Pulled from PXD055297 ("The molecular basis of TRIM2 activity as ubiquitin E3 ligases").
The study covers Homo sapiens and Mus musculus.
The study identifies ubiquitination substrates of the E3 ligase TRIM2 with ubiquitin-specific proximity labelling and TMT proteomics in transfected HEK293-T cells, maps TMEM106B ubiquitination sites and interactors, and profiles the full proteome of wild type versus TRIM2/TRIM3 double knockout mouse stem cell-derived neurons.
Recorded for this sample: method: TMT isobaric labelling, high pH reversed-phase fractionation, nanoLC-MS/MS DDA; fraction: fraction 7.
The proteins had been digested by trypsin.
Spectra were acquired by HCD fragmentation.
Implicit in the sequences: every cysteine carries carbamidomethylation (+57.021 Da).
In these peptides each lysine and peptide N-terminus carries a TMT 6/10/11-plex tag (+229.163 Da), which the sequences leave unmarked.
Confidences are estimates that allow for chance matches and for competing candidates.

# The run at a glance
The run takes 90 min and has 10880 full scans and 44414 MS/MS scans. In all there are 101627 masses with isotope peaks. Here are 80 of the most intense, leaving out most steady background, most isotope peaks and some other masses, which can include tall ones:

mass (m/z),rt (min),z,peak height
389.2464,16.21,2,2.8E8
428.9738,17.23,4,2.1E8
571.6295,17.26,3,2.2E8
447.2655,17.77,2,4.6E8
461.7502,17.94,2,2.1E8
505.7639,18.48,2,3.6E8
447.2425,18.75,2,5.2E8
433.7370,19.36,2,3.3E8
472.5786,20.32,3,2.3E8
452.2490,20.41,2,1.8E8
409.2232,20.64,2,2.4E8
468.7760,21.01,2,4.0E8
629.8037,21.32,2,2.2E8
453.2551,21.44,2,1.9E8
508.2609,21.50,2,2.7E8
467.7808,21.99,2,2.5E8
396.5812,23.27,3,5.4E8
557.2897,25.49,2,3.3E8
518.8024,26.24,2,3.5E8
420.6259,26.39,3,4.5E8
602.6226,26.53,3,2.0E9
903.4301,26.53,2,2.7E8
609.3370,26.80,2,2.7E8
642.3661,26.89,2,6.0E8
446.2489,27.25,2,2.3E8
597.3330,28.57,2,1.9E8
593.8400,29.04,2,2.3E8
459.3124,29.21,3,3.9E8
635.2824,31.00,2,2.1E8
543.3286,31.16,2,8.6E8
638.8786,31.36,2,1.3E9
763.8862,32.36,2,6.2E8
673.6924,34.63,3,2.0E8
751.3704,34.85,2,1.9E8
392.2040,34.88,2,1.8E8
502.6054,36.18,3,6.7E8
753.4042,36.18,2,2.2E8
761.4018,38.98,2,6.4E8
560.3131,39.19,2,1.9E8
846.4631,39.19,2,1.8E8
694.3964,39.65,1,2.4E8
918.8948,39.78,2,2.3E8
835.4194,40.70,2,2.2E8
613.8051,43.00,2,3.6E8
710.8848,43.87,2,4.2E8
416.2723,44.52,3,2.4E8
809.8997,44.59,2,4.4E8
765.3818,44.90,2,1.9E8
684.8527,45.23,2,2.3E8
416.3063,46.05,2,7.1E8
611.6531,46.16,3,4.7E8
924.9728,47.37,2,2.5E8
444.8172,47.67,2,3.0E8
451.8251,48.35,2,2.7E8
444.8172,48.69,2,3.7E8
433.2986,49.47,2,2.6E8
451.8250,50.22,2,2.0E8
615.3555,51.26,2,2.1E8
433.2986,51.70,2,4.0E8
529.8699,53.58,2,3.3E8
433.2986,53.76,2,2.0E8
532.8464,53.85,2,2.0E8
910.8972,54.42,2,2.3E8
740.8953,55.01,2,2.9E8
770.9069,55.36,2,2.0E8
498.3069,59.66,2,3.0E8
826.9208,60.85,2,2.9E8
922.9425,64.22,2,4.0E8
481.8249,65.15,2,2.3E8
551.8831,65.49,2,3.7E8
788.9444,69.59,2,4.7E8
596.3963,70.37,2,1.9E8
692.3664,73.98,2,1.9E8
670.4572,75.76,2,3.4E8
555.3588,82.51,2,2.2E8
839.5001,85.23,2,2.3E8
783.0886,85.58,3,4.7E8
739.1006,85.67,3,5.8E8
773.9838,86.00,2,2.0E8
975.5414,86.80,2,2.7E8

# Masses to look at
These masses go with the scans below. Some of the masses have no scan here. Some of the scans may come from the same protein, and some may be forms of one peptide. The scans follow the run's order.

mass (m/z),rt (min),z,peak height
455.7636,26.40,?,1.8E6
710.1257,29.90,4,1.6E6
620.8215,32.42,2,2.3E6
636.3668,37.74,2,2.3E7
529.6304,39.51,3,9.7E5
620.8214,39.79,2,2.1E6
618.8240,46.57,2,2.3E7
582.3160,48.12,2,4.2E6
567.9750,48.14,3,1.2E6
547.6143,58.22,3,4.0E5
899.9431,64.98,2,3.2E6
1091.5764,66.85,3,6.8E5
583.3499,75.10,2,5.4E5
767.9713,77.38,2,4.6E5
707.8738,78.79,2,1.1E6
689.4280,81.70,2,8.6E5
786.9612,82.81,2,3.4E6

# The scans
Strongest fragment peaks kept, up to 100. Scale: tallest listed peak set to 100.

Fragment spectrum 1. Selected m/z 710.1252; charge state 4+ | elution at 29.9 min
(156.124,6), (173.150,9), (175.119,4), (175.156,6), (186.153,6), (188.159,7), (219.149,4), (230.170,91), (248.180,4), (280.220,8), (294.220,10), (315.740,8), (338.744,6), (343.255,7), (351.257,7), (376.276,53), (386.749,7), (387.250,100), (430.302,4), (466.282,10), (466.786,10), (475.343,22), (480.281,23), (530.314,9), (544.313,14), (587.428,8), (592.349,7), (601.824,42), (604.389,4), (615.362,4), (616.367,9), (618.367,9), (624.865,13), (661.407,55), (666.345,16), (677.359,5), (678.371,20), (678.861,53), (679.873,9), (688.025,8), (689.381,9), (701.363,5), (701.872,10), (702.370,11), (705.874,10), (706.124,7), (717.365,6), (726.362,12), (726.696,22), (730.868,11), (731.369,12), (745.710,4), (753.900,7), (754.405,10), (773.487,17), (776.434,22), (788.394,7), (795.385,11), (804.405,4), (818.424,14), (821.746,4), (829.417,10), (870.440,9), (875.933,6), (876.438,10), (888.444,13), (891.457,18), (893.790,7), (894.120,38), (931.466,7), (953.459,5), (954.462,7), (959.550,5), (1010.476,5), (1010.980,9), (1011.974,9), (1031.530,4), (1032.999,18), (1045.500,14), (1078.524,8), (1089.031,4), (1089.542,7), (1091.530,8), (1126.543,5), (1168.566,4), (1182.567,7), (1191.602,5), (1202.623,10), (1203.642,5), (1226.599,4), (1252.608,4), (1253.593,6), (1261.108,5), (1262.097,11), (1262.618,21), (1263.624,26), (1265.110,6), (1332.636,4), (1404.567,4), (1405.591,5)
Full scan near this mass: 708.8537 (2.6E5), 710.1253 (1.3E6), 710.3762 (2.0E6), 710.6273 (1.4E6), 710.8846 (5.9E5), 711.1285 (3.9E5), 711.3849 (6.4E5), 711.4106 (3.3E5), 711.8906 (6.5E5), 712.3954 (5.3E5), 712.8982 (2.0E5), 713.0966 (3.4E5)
Putative IDs:
  KADGEQDEEEKDDGEVK - confident
Protein: Cell division cycle and apoptosis regulator protein 1 (Ccar1, Q8CH18)
Marked peaks:
230.170	whole tag
294.220	b1++
376.276	y1+
387.250	b3++
475.343	y2+
480.281	b5++
544.313	b6++
587.428	b1+
601.824	b7++
604.389	y3+
624.865	y7++
661.407	y4+
666.345	b8++
688.025	b12+++
689.381	y8++
705.874	precursor-NH3++++
706.124	precursor-NH3++++ M+1
717.365	int(EKDD)
726.362	b13+++
726.696	b13+++ M+1
730.868	b9++
731.369	b9++ M+1
753.900	y9++
754.405	y9++ M+1
773.487	b3+
776.434	y5+
788.394	b15+++
795.385	b10++
818.424	y10++
875.933	y11++
876.438	y11++ M+1
891.457	y6+
931.466	y12-NH3++
959.550	b5+
1031.530	b12++
1032.999	y14++
1089.031	b13++
1089.542	b13++ M+1
1202.623	b7+

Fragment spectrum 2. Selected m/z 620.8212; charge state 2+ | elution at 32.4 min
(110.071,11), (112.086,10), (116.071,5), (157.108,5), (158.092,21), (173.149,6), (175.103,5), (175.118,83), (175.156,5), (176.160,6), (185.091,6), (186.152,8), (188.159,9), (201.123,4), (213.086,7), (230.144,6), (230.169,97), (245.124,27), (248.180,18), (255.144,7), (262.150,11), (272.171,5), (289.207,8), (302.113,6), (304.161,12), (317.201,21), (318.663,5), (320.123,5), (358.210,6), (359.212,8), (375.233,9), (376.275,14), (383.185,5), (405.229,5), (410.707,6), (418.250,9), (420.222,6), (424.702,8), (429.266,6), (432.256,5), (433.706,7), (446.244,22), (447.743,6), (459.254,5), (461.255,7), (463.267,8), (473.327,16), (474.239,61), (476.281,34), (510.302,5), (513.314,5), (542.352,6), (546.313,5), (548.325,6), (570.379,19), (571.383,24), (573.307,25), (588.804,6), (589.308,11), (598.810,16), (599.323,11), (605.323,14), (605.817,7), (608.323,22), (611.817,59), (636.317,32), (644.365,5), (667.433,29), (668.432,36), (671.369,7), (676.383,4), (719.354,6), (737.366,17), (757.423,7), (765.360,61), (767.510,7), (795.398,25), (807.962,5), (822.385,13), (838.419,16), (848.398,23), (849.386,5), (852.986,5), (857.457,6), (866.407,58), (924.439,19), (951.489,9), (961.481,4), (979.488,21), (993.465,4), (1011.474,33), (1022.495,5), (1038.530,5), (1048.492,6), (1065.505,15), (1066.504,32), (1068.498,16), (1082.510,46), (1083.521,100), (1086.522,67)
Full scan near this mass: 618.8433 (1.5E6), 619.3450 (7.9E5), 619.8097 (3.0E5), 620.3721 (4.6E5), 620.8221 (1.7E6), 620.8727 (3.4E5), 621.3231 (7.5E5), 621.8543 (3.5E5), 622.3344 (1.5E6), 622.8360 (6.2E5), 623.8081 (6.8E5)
Putative IDs:
  SEW(+3.99)ETLSR - probable
Protein: Cell division cycle and apoptosis regulator protein 1 (Ccar1, Q8CH18)
Marked peaks:
112.086	imm. R-NH3
157.108	y1-H2O+
158.092	y1-NH3+
175.118	y1+
230.169	whole tag
245.124	y2-NH3+
262.150	y2+
289.207	a1+
317.201	b1+
358.210	y3-NH3+
375.233	y3+
418.250	a2+
446.244	b2+
459.254	y4-NH3+
476.281	y4+
605.323	y5+
608.323	a3+
611.817	precursor-H2O++
636.317	b3+
737.366	a4+
765.360	b4+
795.398	y6+
848.398	b5-H2O+
866.407	b5+
924.439	y7+
961.481	b6-H2O+
979.488	b6+

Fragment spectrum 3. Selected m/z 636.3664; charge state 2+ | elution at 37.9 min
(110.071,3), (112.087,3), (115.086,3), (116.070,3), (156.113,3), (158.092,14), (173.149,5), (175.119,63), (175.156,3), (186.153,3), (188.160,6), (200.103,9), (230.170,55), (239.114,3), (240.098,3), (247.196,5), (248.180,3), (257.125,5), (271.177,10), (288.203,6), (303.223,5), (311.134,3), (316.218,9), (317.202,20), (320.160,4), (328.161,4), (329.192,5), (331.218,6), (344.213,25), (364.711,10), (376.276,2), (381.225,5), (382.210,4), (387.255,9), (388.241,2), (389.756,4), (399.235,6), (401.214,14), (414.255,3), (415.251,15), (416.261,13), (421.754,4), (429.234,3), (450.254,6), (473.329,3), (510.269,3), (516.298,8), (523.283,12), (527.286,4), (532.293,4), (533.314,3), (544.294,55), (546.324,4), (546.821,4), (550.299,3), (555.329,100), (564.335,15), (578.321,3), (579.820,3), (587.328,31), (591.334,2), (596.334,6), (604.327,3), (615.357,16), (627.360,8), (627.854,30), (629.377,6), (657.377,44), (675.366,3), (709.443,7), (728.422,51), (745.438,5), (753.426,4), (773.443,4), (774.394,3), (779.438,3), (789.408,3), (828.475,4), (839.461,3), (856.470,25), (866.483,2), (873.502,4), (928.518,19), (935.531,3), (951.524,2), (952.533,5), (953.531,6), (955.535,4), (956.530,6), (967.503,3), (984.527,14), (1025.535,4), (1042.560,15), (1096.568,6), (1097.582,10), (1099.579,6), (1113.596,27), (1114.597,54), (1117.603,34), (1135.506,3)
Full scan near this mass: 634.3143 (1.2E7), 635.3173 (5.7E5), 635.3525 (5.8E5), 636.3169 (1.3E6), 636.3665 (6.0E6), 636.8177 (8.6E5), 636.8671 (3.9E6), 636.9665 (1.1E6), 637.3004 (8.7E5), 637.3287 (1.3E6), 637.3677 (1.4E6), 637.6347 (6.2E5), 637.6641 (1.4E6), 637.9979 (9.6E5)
Putative IDs:
  NAEIAQQLR - confident
Protein: Mitochondrial inner membrane protein OXA1L (Oxa1l, Q8BGA9)
Marked peaks:
112.087	imm. R-NH3
158.092	y1-NH3+
175.119	y1+
200.103	int(AQ)
230.170	whole tag
257.125	int(QQ)
271.177	y2-NH3+
288.203	y2+
316.218	a1+
328.161	int(AQQ)
344.213	b1+
387.255	a2+
399.235	y3-NH3+
415.251	b2+
416.261	y3+
516.298	a3+
544.294	b3+
615.357	y5+
627.360	precursor-H2O++
627.854	precursor-NH3++
629.377	a4+
657.377	b4+
728.422	b5+
828.475	a6+
856.470	b6+
928.518	y8+
956.530	a7+
967.503	b7-NH3+
984.527	b7+

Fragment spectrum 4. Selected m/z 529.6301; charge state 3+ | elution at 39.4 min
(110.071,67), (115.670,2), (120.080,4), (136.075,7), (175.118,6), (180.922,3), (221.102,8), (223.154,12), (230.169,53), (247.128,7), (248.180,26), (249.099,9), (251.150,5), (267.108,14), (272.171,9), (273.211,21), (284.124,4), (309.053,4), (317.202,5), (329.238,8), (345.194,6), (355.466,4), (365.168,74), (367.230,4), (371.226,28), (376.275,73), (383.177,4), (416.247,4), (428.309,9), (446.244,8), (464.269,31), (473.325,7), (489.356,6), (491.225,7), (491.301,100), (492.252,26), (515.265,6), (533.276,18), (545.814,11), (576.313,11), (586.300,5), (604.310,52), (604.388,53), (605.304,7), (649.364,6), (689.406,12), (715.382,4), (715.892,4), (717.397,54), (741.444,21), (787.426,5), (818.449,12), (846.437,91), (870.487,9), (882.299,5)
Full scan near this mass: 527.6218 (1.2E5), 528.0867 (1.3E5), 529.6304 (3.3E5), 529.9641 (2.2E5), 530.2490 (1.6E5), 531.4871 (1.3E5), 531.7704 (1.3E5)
Putative IDs:
  SESAIEHIDK - confident
Protein: Tyrosine-protein phosphatase non-receptor type 12 (Ptpn12, P35831)
Marked peaks:
110.071	imm. H
223.154	int(HI-CO)
230.169	whole tag
249.099	int(EH-H2O)
251.150	int(HI)
267.108	int(EH)
317.202	b1+
371.226	y4++
376.275	y1+
446.244	b2+
491.301	y2+
492.252	b7++
515.265	b3-H2O+
533.276	b3+
586.300	b4-H2O+
604.310	b4+
604.388	y3+
689.406	a5+
717.397	b5+
741.444	y4+
818.449	a6+
846.437	b6+
870.487	y5+

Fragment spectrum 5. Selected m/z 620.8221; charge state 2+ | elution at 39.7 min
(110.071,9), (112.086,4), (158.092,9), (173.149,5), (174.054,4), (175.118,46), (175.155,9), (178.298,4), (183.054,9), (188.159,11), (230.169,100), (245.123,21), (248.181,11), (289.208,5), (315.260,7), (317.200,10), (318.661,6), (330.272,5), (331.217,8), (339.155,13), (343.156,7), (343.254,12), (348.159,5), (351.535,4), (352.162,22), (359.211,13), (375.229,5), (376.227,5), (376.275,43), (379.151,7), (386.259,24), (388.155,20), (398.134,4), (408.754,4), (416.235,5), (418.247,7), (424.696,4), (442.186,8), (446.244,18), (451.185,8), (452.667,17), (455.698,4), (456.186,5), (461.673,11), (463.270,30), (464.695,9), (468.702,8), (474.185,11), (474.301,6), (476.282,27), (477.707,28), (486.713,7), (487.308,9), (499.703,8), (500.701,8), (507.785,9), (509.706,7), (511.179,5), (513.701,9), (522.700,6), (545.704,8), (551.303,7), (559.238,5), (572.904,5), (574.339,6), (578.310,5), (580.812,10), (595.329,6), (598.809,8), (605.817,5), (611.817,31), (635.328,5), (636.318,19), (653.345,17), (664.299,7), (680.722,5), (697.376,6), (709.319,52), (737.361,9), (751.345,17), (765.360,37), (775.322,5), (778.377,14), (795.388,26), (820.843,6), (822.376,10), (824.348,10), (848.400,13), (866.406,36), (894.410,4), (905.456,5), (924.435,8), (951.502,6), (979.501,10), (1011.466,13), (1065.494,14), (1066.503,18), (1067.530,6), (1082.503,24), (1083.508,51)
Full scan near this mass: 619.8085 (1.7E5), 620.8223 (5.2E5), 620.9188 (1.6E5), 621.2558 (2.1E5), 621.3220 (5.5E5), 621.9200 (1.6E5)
Same precursor as scan 2, but 7 min later. The peaks in common include scan 2's b4+, b5+, b6+, y1+, y3+, y4+, y6+ and y7+.
Putative IDs:
  SEW(+3.99)ETLSR - probable
Protein: Cell division cycle and apoptosis regulator protein 1 (Ccar1, Q8CH18)
Marked peaks:
112.086	imm. R-NH3
158.092	y1-NH3+
175.118	y1+
230.169	whole tag
245.123	y2-NH3+
289.208	a1+
317.200	b1+
375.229	y3+
418.247	a2+
446.244	b2+
476.282	y4+
611.817	precursor-H2O++
636.318	b3+
737.361	a4+
765.360	b4+
778.377	y6-NH3+
795.388	y6+
848.400	b5-H2O+
866.406	b5+
924.435	y7+
951.502	a6+
979.501	b6+

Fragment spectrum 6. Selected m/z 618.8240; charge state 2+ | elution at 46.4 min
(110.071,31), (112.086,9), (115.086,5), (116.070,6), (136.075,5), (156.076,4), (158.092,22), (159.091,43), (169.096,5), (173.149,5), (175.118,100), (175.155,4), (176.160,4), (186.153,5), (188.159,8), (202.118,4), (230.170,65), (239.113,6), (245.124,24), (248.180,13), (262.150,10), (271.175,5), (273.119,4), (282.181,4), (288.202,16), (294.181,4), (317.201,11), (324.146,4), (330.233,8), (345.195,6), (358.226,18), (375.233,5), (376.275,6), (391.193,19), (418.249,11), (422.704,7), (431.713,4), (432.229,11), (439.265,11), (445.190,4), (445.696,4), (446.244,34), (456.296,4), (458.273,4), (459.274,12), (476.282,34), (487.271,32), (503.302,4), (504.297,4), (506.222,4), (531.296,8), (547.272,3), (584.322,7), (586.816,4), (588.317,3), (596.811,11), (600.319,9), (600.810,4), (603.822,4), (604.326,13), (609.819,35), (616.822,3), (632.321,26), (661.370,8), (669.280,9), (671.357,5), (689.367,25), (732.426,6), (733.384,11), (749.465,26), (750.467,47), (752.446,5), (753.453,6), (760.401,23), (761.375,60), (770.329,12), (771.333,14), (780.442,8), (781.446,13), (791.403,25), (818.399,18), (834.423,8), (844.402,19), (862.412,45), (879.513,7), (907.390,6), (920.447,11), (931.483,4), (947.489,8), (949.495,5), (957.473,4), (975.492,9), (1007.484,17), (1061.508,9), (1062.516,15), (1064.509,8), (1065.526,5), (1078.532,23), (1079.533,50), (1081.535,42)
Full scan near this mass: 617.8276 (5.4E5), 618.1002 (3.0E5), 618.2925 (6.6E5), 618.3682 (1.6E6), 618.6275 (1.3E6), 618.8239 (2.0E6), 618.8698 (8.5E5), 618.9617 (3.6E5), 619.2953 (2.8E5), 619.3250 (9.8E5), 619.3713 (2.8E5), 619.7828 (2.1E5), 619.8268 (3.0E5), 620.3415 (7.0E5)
Against scan 2, the neutral mass is about 3.99 Da lighter. Recurring here: that scan's b1+, b2+, y1+, y2+, y3+ and y4+. Moved by the same mass: that scan's b3+ to 632.321, b5+ to 862.412, b6+ to 975.492, y6+ to 791.403, y7+ to 920.447.
Putative IDs:
  SEWETLSR - confident
Protein: Cell division cycle and apoptosis regulator protein 1 (Ccar1, Q8CH18)
Marked peaks:
112.086	imm. R-NH3
158.092	y1-NH3+
159.091	imm. W
175.118	y1+
230.170	whole tag
245.124	y2-NH3+
262.150	y2+
317.201	b1+
375.233	y3+
418.249	a2+
446.244	b2+
458.273	y4-H2O+
476.282	y4+
604.326	a3+
609.819	precursor-H2O++
632.321	b3+
791.403	y6+
844.402	b5-H2O+
862.412	b5+
920.447	y7+
975.492	b6+
1062.516	b7+

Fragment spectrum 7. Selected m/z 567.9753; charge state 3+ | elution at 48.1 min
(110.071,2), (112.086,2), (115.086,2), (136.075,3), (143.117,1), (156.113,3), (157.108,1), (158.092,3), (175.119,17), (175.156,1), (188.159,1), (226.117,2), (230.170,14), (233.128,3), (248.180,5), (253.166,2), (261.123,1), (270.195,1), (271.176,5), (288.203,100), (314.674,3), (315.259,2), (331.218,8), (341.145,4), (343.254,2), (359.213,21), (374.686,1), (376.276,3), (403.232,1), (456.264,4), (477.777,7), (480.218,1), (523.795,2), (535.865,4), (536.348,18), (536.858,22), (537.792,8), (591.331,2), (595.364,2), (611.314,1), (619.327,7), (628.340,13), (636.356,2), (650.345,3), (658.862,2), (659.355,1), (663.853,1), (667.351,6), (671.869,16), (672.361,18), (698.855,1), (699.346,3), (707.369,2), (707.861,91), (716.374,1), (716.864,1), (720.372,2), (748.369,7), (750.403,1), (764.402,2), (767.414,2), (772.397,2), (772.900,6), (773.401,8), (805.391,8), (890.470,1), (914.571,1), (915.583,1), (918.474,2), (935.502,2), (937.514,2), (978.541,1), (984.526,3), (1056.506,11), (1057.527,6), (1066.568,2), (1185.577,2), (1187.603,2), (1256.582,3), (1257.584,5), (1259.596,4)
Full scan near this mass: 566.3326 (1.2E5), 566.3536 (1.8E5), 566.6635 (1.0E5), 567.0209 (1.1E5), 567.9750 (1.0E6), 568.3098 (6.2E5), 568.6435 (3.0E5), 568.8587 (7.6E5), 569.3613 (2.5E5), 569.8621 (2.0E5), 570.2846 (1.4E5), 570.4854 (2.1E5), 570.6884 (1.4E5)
Putative IDs:
  EPYEGLRPQDLR - confident
Protein: Ankyrin repeat and IBR domain-containing protein 1 (Ankib1, Q6ZPS6)
Marked peaks:
112.086	imm. R-NH3
136.075	imm. Y
157.108	y1-H2O+
158.092	y1-NH3+
175.119	y1+
226.117	int(PQ)
230.170	whole tag
233.128	int(PY-CO)
261.123	int(PY)
271.176	y2-NH3+
288.203	y2+
314.674	y5++
331.218	a1+
341.145	int(PQD)
359.213	b1+
403.232	y3+
456.264	b2+
477.777	y8++
537.792	b7++
591.331	a3+
611.314	y5-NH3+
619.327	b3+
628.340	y5+
650.345	b9++
672.361	y11++
698.855	b10-H2O++
699.346	b10-NH3++
707.861	b10++
716.374	int(PYEGLR)
720.372	a4+
748.369	b4+
764.402	b11++
767.414	y6-NH3+
805.391	b5+
918.474	b6+
937.514	y8-NH3+
1066.568	y9-NH3+

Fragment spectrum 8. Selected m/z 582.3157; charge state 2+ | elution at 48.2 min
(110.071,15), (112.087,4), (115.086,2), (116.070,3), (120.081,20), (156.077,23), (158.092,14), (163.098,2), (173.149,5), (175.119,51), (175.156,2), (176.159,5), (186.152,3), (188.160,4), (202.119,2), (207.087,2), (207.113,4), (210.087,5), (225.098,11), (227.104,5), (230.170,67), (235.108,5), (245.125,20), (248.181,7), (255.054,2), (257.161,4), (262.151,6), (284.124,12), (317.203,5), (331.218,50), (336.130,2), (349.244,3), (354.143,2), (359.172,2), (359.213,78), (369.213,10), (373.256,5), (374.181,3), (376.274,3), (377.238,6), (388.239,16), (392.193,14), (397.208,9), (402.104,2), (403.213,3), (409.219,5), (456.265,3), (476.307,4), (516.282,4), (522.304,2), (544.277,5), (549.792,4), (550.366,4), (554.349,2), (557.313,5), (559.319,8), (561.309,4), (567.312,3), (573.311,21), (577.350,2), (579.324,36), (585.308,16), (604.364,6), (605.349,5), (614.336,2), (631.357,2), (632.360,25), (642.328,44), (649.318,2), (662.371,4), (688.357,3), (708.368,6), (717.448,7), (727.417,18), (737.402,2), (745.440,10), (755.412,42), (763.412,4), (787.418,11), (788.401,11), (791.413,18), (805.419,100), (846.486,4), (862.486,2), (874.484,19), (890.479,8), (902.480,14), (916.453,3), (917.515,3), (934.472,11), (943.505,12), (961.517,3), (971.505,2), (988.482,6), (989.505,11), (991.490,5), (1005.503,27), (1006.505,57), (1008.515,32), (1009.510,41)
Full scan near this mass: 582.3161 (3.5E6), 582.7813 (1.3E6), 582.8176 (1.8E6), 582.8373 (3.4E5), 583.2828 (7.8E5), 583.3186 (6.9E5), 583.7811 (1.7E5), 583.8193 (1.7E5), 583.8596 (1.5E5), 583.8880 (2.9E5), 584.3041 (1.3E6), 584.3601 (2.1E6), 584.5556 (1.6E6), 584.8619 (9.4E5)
Putative IDs:
  EPEGIFSR - confident
Protein: Large ribosomal subunit protein bL20m (Mrpl20, Q9CQL4)
Marked peaks:
112.087	imm. R-NH3
120.081	imm. F
158.092	y1-NH3+
175.119	y1+
207.113	int(FS-CO)
227.104	int(PE)
230.170	whole tag
235.108	int(FS)
245.125	y2-NH3+
262.151	y2+
284.124	int(PEG)
331.218	a1+
359.213	b1+
392.193	y3-NH3+
397.208	int(PEGI)
403.213	y7++
409.219	y3+
456.265	b2+
522.304	y4+
544.277	int(PEGIF)
557.313	a3+
561.309	y5-H2O+
573.311	precursor-H2O++
579.324	y5+
585.308	b3+
614.336	a4+
642.328	b4+
708.368	y6+
727.417	a5+
737.402	b5-H2O+
755.412	b5+
805.419	y7+
874.484	a6+
902.480	b6+
961.517	a7+
971.505	b7-H2O+
989.505	b7+
Likely co-fragmented peptide: FVEGEVVR [z=2] - y3+ 373.256, b2+ 476.307, y5+ 559.319, b3+ 605.349, b4+ 662.371, y6+ 688.357, b5+ 791.413, b6+ 890.479

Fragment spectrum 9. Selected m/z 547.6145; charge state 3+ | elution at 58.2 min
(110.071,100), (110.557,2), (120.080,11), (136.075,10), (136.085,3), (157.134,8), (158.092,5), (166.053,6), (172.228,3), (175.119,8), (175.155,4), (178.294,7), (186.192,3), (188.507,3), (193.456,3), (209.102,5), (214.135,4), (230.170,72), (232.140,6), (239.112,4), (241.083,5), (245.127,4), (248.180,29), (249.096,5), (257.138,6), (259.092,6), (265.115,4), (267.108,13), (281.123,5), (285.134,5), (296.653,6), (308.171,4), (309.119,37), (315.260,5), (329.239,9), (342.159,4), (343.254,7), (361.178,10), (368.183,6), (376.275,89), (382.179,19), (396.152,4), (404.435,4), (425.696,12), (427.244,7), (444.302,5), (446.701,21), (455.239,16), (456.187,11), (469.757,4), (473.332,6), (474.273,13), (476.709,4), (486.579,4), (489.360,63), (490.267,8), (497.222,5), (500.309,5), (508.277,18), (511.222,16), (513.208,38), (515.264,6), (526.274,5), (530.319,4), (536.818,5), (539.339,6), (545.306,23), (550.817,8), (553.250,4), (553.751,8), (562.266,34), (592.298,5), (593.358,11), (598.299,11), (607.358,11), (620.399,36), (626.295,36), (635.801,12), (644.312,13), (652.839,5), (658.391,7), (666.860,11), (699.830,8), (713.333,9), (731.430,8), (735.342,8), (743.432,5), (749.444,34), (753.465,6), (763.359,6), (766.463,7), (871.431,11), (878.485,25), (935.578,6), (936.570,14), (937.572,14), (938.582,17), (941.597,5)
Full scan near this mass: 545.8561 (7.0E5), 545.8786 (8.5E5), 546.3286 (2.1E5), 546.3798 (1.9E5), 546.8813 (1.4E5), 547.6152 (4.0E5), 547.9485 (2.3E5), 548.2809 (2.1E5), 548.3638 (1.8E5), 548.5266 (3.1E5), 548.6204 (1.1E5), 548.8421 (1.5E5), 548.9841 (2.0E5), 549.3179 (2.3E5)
Putative IDs: not identified

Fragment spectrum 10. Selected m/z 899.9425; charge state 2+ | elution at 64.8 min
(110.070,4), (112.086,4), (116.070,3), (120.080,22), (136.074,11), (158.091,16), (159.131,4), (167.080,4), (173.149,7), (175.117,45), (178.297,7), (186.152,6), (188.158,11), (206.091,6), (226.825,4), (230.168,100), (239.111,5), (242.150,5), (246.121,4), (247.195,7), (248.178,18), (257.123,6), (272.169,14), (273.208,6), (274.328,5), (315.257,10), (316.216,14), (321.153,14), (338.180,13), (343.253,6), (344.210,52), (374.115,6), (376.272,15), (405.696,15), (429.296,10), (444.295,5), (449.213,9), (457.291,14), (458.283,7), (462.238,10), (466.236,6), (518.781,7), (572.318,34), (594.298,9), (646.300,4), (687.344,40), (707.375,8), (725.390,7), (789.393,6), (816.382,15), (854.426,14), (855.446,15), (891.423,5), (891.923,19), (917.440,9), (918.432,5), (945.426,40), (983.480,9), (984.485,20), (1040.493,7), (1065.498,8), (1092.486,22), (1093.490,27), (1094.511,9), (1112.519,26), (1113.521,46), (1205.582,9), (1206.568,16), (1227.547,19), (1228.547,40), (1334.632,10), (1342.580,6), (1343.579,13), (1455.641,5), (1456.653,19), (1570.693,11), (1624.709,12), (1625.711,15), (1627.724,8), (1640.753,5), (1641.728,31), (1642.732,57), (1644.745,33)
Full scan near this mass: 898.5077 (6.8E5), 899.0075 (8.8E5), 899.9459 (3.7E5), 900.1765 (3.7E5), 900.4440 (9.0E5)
Putative IDs:
  NLDDEEFLQQYR - confident
Protein: Phosducin-like protein (Pdcl, Q9DBX2)
Marked peaks:
112.086	imm. R-NH3
120.080	imm. F
136.074	imm. Y
158.091	y1-NH3+
175.117	y1+
230.168	whole tag
316.216	a1+
321.153	y2-NH3+
338.180	y2+
344.210	b1+
374.115	int(DEE)
429.296	a2+
449.213	y3-NH3+
457.291	b2+
466.236	y3+
572.318	b3+
594.298	y4+
687.344	b4+
707.375	y5+
816.382	b5+
891.423	precursor-NH3++
945.426	b6+
983.480	y7+
1092.486	b7+
1093.490	b7+ M+1
1094.511	y8-H2O+
1112.519	y8+
1205.582	b8+
1227.547	y9+
1342.580	y10+
1455.641	y11+

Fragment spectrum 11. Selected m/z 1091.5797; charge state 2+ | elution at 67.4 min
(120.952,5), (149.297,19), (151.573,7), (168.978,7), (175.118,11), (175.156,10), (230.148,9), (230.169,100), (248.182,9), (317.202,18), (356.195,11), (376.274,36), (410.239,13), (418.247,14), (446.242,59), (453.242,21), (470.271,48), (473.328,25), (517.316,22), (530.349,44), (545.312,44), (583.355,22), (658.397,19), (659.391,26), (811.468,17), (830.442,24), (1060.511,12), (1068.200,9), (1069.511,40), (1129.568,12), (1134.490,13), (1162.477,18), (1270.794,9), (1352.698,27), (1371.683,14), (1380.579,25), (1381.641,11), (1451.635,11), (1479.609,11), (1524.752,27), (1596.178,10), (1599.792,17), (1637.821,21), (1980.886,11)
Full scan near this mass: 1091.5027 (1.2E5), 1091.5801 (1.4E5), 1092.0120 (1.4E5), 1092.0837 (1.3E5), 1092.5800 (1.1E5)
Putative IDs:
  SEVIGDGNQIEVEIPPTR - confident
Protein: Phenylalanine--tRNA ligase beta subunit (Farsb, Q9WUA2)
Marked peaks:
175.118	y1+
230.169	whole tag
317.202	b1+
356.195	y3-NH3+
418.247	a2+
446.242	b2+
453.242	y4-NH3+
470.271	y4+
517.316	a3+
545.312	b3+
583.355	y5+
658.397	b4+
811.468	y7+
830.442	b6+
1129.568	b9+
1352.698	y12+
1371.683	b11+
1524.752	y14+
1599.792	b13+
1637.821	y15+

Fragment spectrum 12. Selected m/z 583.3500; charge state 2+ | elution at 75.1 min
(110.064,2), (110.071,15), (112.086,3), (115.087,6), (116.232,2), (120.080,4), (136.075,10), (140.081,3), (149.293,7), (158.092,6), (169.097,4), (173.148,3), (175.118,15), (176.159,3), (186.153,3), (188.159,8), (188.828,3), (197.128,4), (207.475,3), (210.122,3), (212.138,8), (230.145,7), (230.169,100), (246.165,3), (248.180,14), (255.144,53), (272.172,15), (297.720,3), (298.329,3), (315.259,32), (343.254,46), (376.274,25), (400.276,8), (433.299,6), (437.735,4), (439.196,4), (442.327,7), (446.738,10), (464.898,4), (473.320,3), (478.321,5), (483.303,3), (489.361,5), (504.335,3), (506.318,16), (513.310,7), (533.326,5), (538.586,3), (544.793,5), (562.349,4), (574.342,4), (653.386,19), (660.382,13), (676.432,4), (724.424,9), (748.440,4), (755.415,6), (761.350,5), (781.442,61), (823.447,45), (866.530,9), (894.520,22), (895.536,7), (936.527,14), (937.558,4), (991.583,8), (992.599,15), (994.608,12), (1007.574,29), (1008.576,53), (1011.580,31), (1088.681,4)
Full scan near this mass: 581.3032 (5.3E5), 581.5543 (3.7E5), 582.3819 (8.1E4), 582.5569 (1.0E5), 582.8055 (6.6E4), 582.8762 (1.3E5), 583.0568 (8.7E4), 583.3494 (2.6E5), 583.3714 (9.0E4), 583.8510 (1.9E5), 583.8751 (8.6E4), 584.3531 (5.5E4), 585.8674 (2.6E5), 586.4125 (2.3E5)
Putative IDs:
  IYFAGLPR - confident
Protein: Vitamin K-dependent protein S (Pros1, Q08761)
Marked peaks:
112.086	imm. R-NH3
120.080	imm. F
136.075	imm. Y
158.092	y1-NH3+
175.118	y1+
230.169	whole tag
255.144	y2-NH3+
272.172	y2+
315.259	a1+
343.254	b1+
439.196	int(YFAG)
478.321	a2+
506.318	b2+
513.310	y5+
574.342	precursor-H2O++
653.386	b3+
660.382	y6+
724.424	b4+
781.442	b5+
823.447	y7+
866.530	a6+
894.520	b6+
991.583	b7+

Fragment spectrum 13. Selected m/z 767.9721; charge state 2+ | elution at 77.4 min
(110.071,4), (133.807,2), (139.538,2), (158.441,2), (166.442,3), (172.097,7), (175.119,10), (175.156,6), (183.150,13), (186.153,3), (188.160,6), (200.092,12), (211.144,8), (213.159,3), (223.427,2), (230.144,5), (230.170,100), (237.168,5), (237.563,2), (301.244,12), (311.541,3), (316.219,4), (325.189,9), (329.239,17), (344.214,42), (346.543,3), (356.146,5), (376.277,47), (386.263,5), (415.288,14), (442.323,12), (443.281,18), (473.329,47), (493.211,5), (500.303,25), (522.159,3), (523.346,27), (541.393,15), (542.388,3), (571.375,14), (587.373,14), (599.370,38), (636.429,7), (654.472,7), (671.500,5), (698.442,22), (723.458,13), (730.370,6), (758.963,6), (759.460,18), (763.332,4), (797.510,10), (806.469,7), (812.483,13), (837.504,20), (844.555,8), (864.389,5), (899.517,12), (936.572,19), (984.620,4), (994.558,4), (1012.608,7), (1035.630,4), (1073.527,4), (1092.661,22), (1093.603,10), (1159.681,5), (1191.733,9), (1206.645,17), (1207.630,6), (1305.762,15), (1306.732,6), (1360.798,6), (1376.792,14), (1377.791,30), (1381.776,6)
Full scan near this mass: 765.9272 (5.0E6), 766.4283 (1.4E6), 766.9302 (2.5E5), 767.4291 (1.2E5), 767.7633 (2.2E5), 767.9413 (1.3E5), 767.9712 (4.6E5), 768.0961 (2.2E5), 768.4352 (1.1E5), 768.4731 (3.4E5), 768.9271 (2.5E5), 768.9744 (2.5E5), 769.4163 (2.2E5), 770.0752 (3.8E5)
Putative IDs:
  NVGVVNSLFK - confident
Protein: Conserved oligomeric Golgi complex subunit 5 (Cog5, Q8C0L8)
Marked peaks:
230.170	whole tag
316.219	a1+
344.214	b1+
376.277	y1+
415.288	a2+
443.281	b2+
500.303	b3+
523.346	y2+
571.375	a4+
599.370	b4+
636.429	y3+
698.442	b5+
723.458	y4+
758.963	precursor-H2O++
759.460	precursor-NH3++
812.483	b6+
837.504	y5+
899.517	b7+
936.572	y6+
1012.608	b8+
1092.661	y8+
1159.681	b9+
1191.733	y9+

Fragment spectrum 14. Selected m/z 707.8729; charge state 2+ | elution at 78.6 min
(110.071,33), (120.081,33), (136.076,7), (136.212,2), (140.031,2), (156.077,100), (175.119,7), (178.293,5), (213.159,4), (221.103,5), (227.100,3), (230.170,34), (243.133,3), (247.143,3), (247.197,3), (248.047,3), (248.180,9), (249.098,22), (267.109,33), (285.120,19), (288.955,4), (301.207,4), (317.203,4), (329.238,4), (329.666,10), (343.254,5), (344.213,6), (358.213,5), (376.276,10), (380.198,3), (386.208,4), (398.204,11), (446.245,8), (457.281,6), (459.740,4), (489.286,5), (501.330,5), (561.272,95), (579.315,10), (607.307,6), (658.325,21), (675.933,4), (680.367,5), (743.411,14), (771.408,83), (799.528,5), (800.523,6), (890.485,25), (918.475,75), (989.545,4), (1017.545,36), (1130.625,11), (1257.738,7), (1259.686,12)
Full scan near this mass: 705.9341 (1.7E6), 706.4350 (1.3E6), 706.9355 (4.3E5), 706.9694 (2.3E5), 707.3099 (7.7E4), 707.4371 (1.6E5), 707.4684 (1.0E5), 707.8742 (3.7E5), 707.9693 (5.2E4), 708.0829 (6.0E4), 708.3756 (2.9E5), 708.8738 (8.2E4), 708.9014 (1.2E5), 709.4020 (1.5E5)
Putative IDs:
  SEDPLFVLEH - confident
Protein: DNA polymerase delta catalytic subunit (Pold1, P52431)
Marked peaks:
110.071	imm. H
120.081	imm. F
156.077	y1+
213.159	int(VL)
230.170	whole tag
243.133	int(LE)
247.143	int(FV)
267.109	y2-H2O+
285.120	y2+
317.203	b1+
358.213	int(PLF)
398.204	y3+
446.245	b2+
457.281	int(PLFV)
561.272	b3+
658.325	b4+
743.411	a5+
771.408	b5+
890.485	a6+
918.475	b6+
989.545	a7+
1017.545	b7+
1130.625	b8+

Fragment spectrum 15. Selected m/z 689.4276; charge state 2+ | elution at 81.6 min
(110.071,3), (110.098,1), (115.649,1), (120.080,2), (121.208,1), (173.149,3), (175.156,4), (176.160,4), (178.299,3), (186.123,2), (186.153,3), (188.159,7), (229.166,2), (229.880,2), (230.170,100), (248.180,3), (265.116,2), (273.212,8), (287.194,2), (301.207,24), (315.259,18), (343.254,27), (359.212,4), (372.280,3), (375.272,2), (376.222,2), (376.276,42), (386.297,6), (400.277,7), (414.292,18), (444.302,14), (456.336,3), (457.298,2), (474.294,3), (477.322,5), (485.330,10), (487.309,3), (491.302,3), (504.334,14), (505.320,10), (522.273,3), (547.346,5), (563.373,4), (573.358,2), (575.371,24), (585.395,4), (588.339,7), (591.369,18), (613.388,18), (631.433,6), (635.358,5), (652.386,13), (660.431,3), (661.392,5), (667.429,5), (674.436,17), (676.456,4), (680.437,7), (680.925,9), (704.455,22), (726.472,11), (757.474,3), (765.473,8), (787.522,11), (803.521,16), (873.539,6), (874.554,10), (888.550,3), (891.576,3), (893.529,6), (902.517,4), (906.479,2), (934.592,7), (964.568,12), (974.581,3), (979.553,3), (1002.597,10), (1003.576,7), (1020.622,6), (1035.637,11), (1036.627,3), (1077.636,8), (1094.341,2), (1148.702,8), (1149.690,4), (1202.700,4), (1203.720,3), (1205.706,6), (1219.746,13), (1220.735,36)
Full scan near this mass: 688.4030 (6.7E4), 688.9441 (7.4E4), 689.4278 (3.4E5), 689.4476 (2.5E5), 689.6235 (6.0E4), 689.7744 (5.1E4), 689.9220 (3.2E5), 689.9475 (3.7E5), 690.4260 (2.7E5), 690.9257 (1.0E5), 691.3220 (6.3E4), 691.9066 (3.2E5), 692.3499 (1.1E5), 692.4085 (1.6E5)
Putative IDs:
  AIAQLFEK - confident
Protein: Tyrosine-protein phosphatase non-receptor type 12 (Ptpn12, P35831)
Marked peaks:
120.080	imm. F
230.170	whole tag
273.212	a1+
301.207	b1+
376.276	y1+
386.297	a2+
414.292	b2+
485.330	b3+
487.309	y2-H2O+
505.320	y2+
585.395	a4+
613.388	b4+
635.358	y3-NH3+
652.386	y3+
726.472	b5+
765.473	y4+
873.539	b6+
893.529	y5+
964.568	y6+
Likely co-fragmented peptide: LTFLVAQK [z=2] - b2+ 444.302, y2+ 504.334, y3+ 575.371, b3+ 591.369, y4+ 674.436, b4+ 704.455, y5+ 787.522, b5+ 803.521, y6+ 934.592, y7+ 1035.637

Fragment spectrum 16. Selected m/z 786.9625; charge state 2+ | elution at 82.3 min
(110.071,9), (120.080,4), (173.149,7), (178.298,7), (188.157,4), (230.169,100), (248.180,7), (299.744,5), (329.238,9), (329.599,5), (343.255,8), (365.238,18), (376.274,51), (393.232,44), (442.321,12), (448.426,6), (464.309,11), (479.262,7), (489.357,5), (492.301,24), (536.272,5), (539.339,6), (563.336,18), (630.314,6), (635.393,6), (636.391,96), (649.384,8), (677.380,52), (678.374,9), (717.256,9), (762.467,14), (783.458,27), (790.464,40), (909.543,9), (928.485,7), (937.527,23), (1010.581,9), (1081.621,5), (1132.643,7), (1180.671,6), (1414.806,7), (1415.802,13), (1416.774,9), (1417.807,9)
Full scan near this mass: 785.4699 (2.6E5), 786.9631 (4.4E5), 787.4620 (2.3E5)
Putative IDs:
  YVANLFPYK - possible
  YVANIFPYK - possible
Protein: Inorganic pyrophosphatase (Ppa1, Q9D819) (or a close relative)
Marked peaks under the best match:
120.080	imm. F
230.169	whole tag
365.238	a1+
376.274	y1+
393.232	b1+
464.309	a2+
492.301	b2+
539.339	y2+
563.336	b3+
636.391	y3+
649.384	a4+
677.380	b4+
762.467	a5+
783.458	y4+
790.464	b5+
937.527	b6+
1010.581	y6+
1081.621	y7+

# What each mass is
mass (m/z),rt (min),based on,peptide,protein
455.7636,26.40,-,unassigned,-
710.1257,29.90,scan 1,KADGEQDEEEKDDGEVK,Ccar1
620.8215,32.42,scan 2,SEW(+3.99)ETLSR,Ccar1
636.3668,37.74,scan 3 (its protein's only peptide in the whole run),NAEIAQQLR,Oxa1l (rests on one peptide)
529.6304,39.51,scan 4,SESAIEHIDK,Ptpn12
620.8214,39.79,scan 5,SEW(+3.99)ETLSR,Ccar1
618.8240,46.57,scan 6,SEWETLSR,Ccar1
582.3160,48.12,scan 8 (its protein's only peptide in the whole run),EPEGIFSR,Mrpl20 (rests on one peptide)
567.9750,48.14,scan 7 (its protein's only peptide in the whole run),EPYEGLRPQDLR,Ankib1 (rests on one peptide)
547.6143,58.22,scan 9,unassigned,-
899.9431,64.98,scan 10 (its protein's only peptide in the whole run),NLDDEEFLQQYR,Pdcl (rests on one peptide)
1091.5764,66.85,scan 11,SEVIGDGNQIEVEIPPTR,Farsb
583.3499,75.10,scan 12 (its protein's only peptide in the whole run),IYFAGLPR,Pros1 (rests on one peptide)
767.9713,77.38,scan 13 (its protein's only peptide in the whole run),NVGVVNSLFK,Cog5 (rests on one peptide)
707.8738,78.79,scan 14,SEDPLFVLEH,Pold1
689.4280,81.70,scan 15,AIAQLFEK,Ptpn12
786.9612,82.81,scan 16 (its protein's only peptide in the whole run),YVANLFPYK (I or L uncertain),Ppa1 (or a close relative) (rests on one peptide)

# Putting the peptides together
- Scans 1, 2, 5 and 6: 2 peptides of Cell division cycle and apoptosis regulator protein 1 (Ccar1, Q8CH18). These scans cover residues 581-588 and 604-620 of its 1146 residues.
- Scans 4 and 15: 2 peptides of Tyrosine-protein phosphatase non-receptor type 12 (Ptpn12, P35831). These scans cover residues 289-296 and 418-427 of its 775 residues.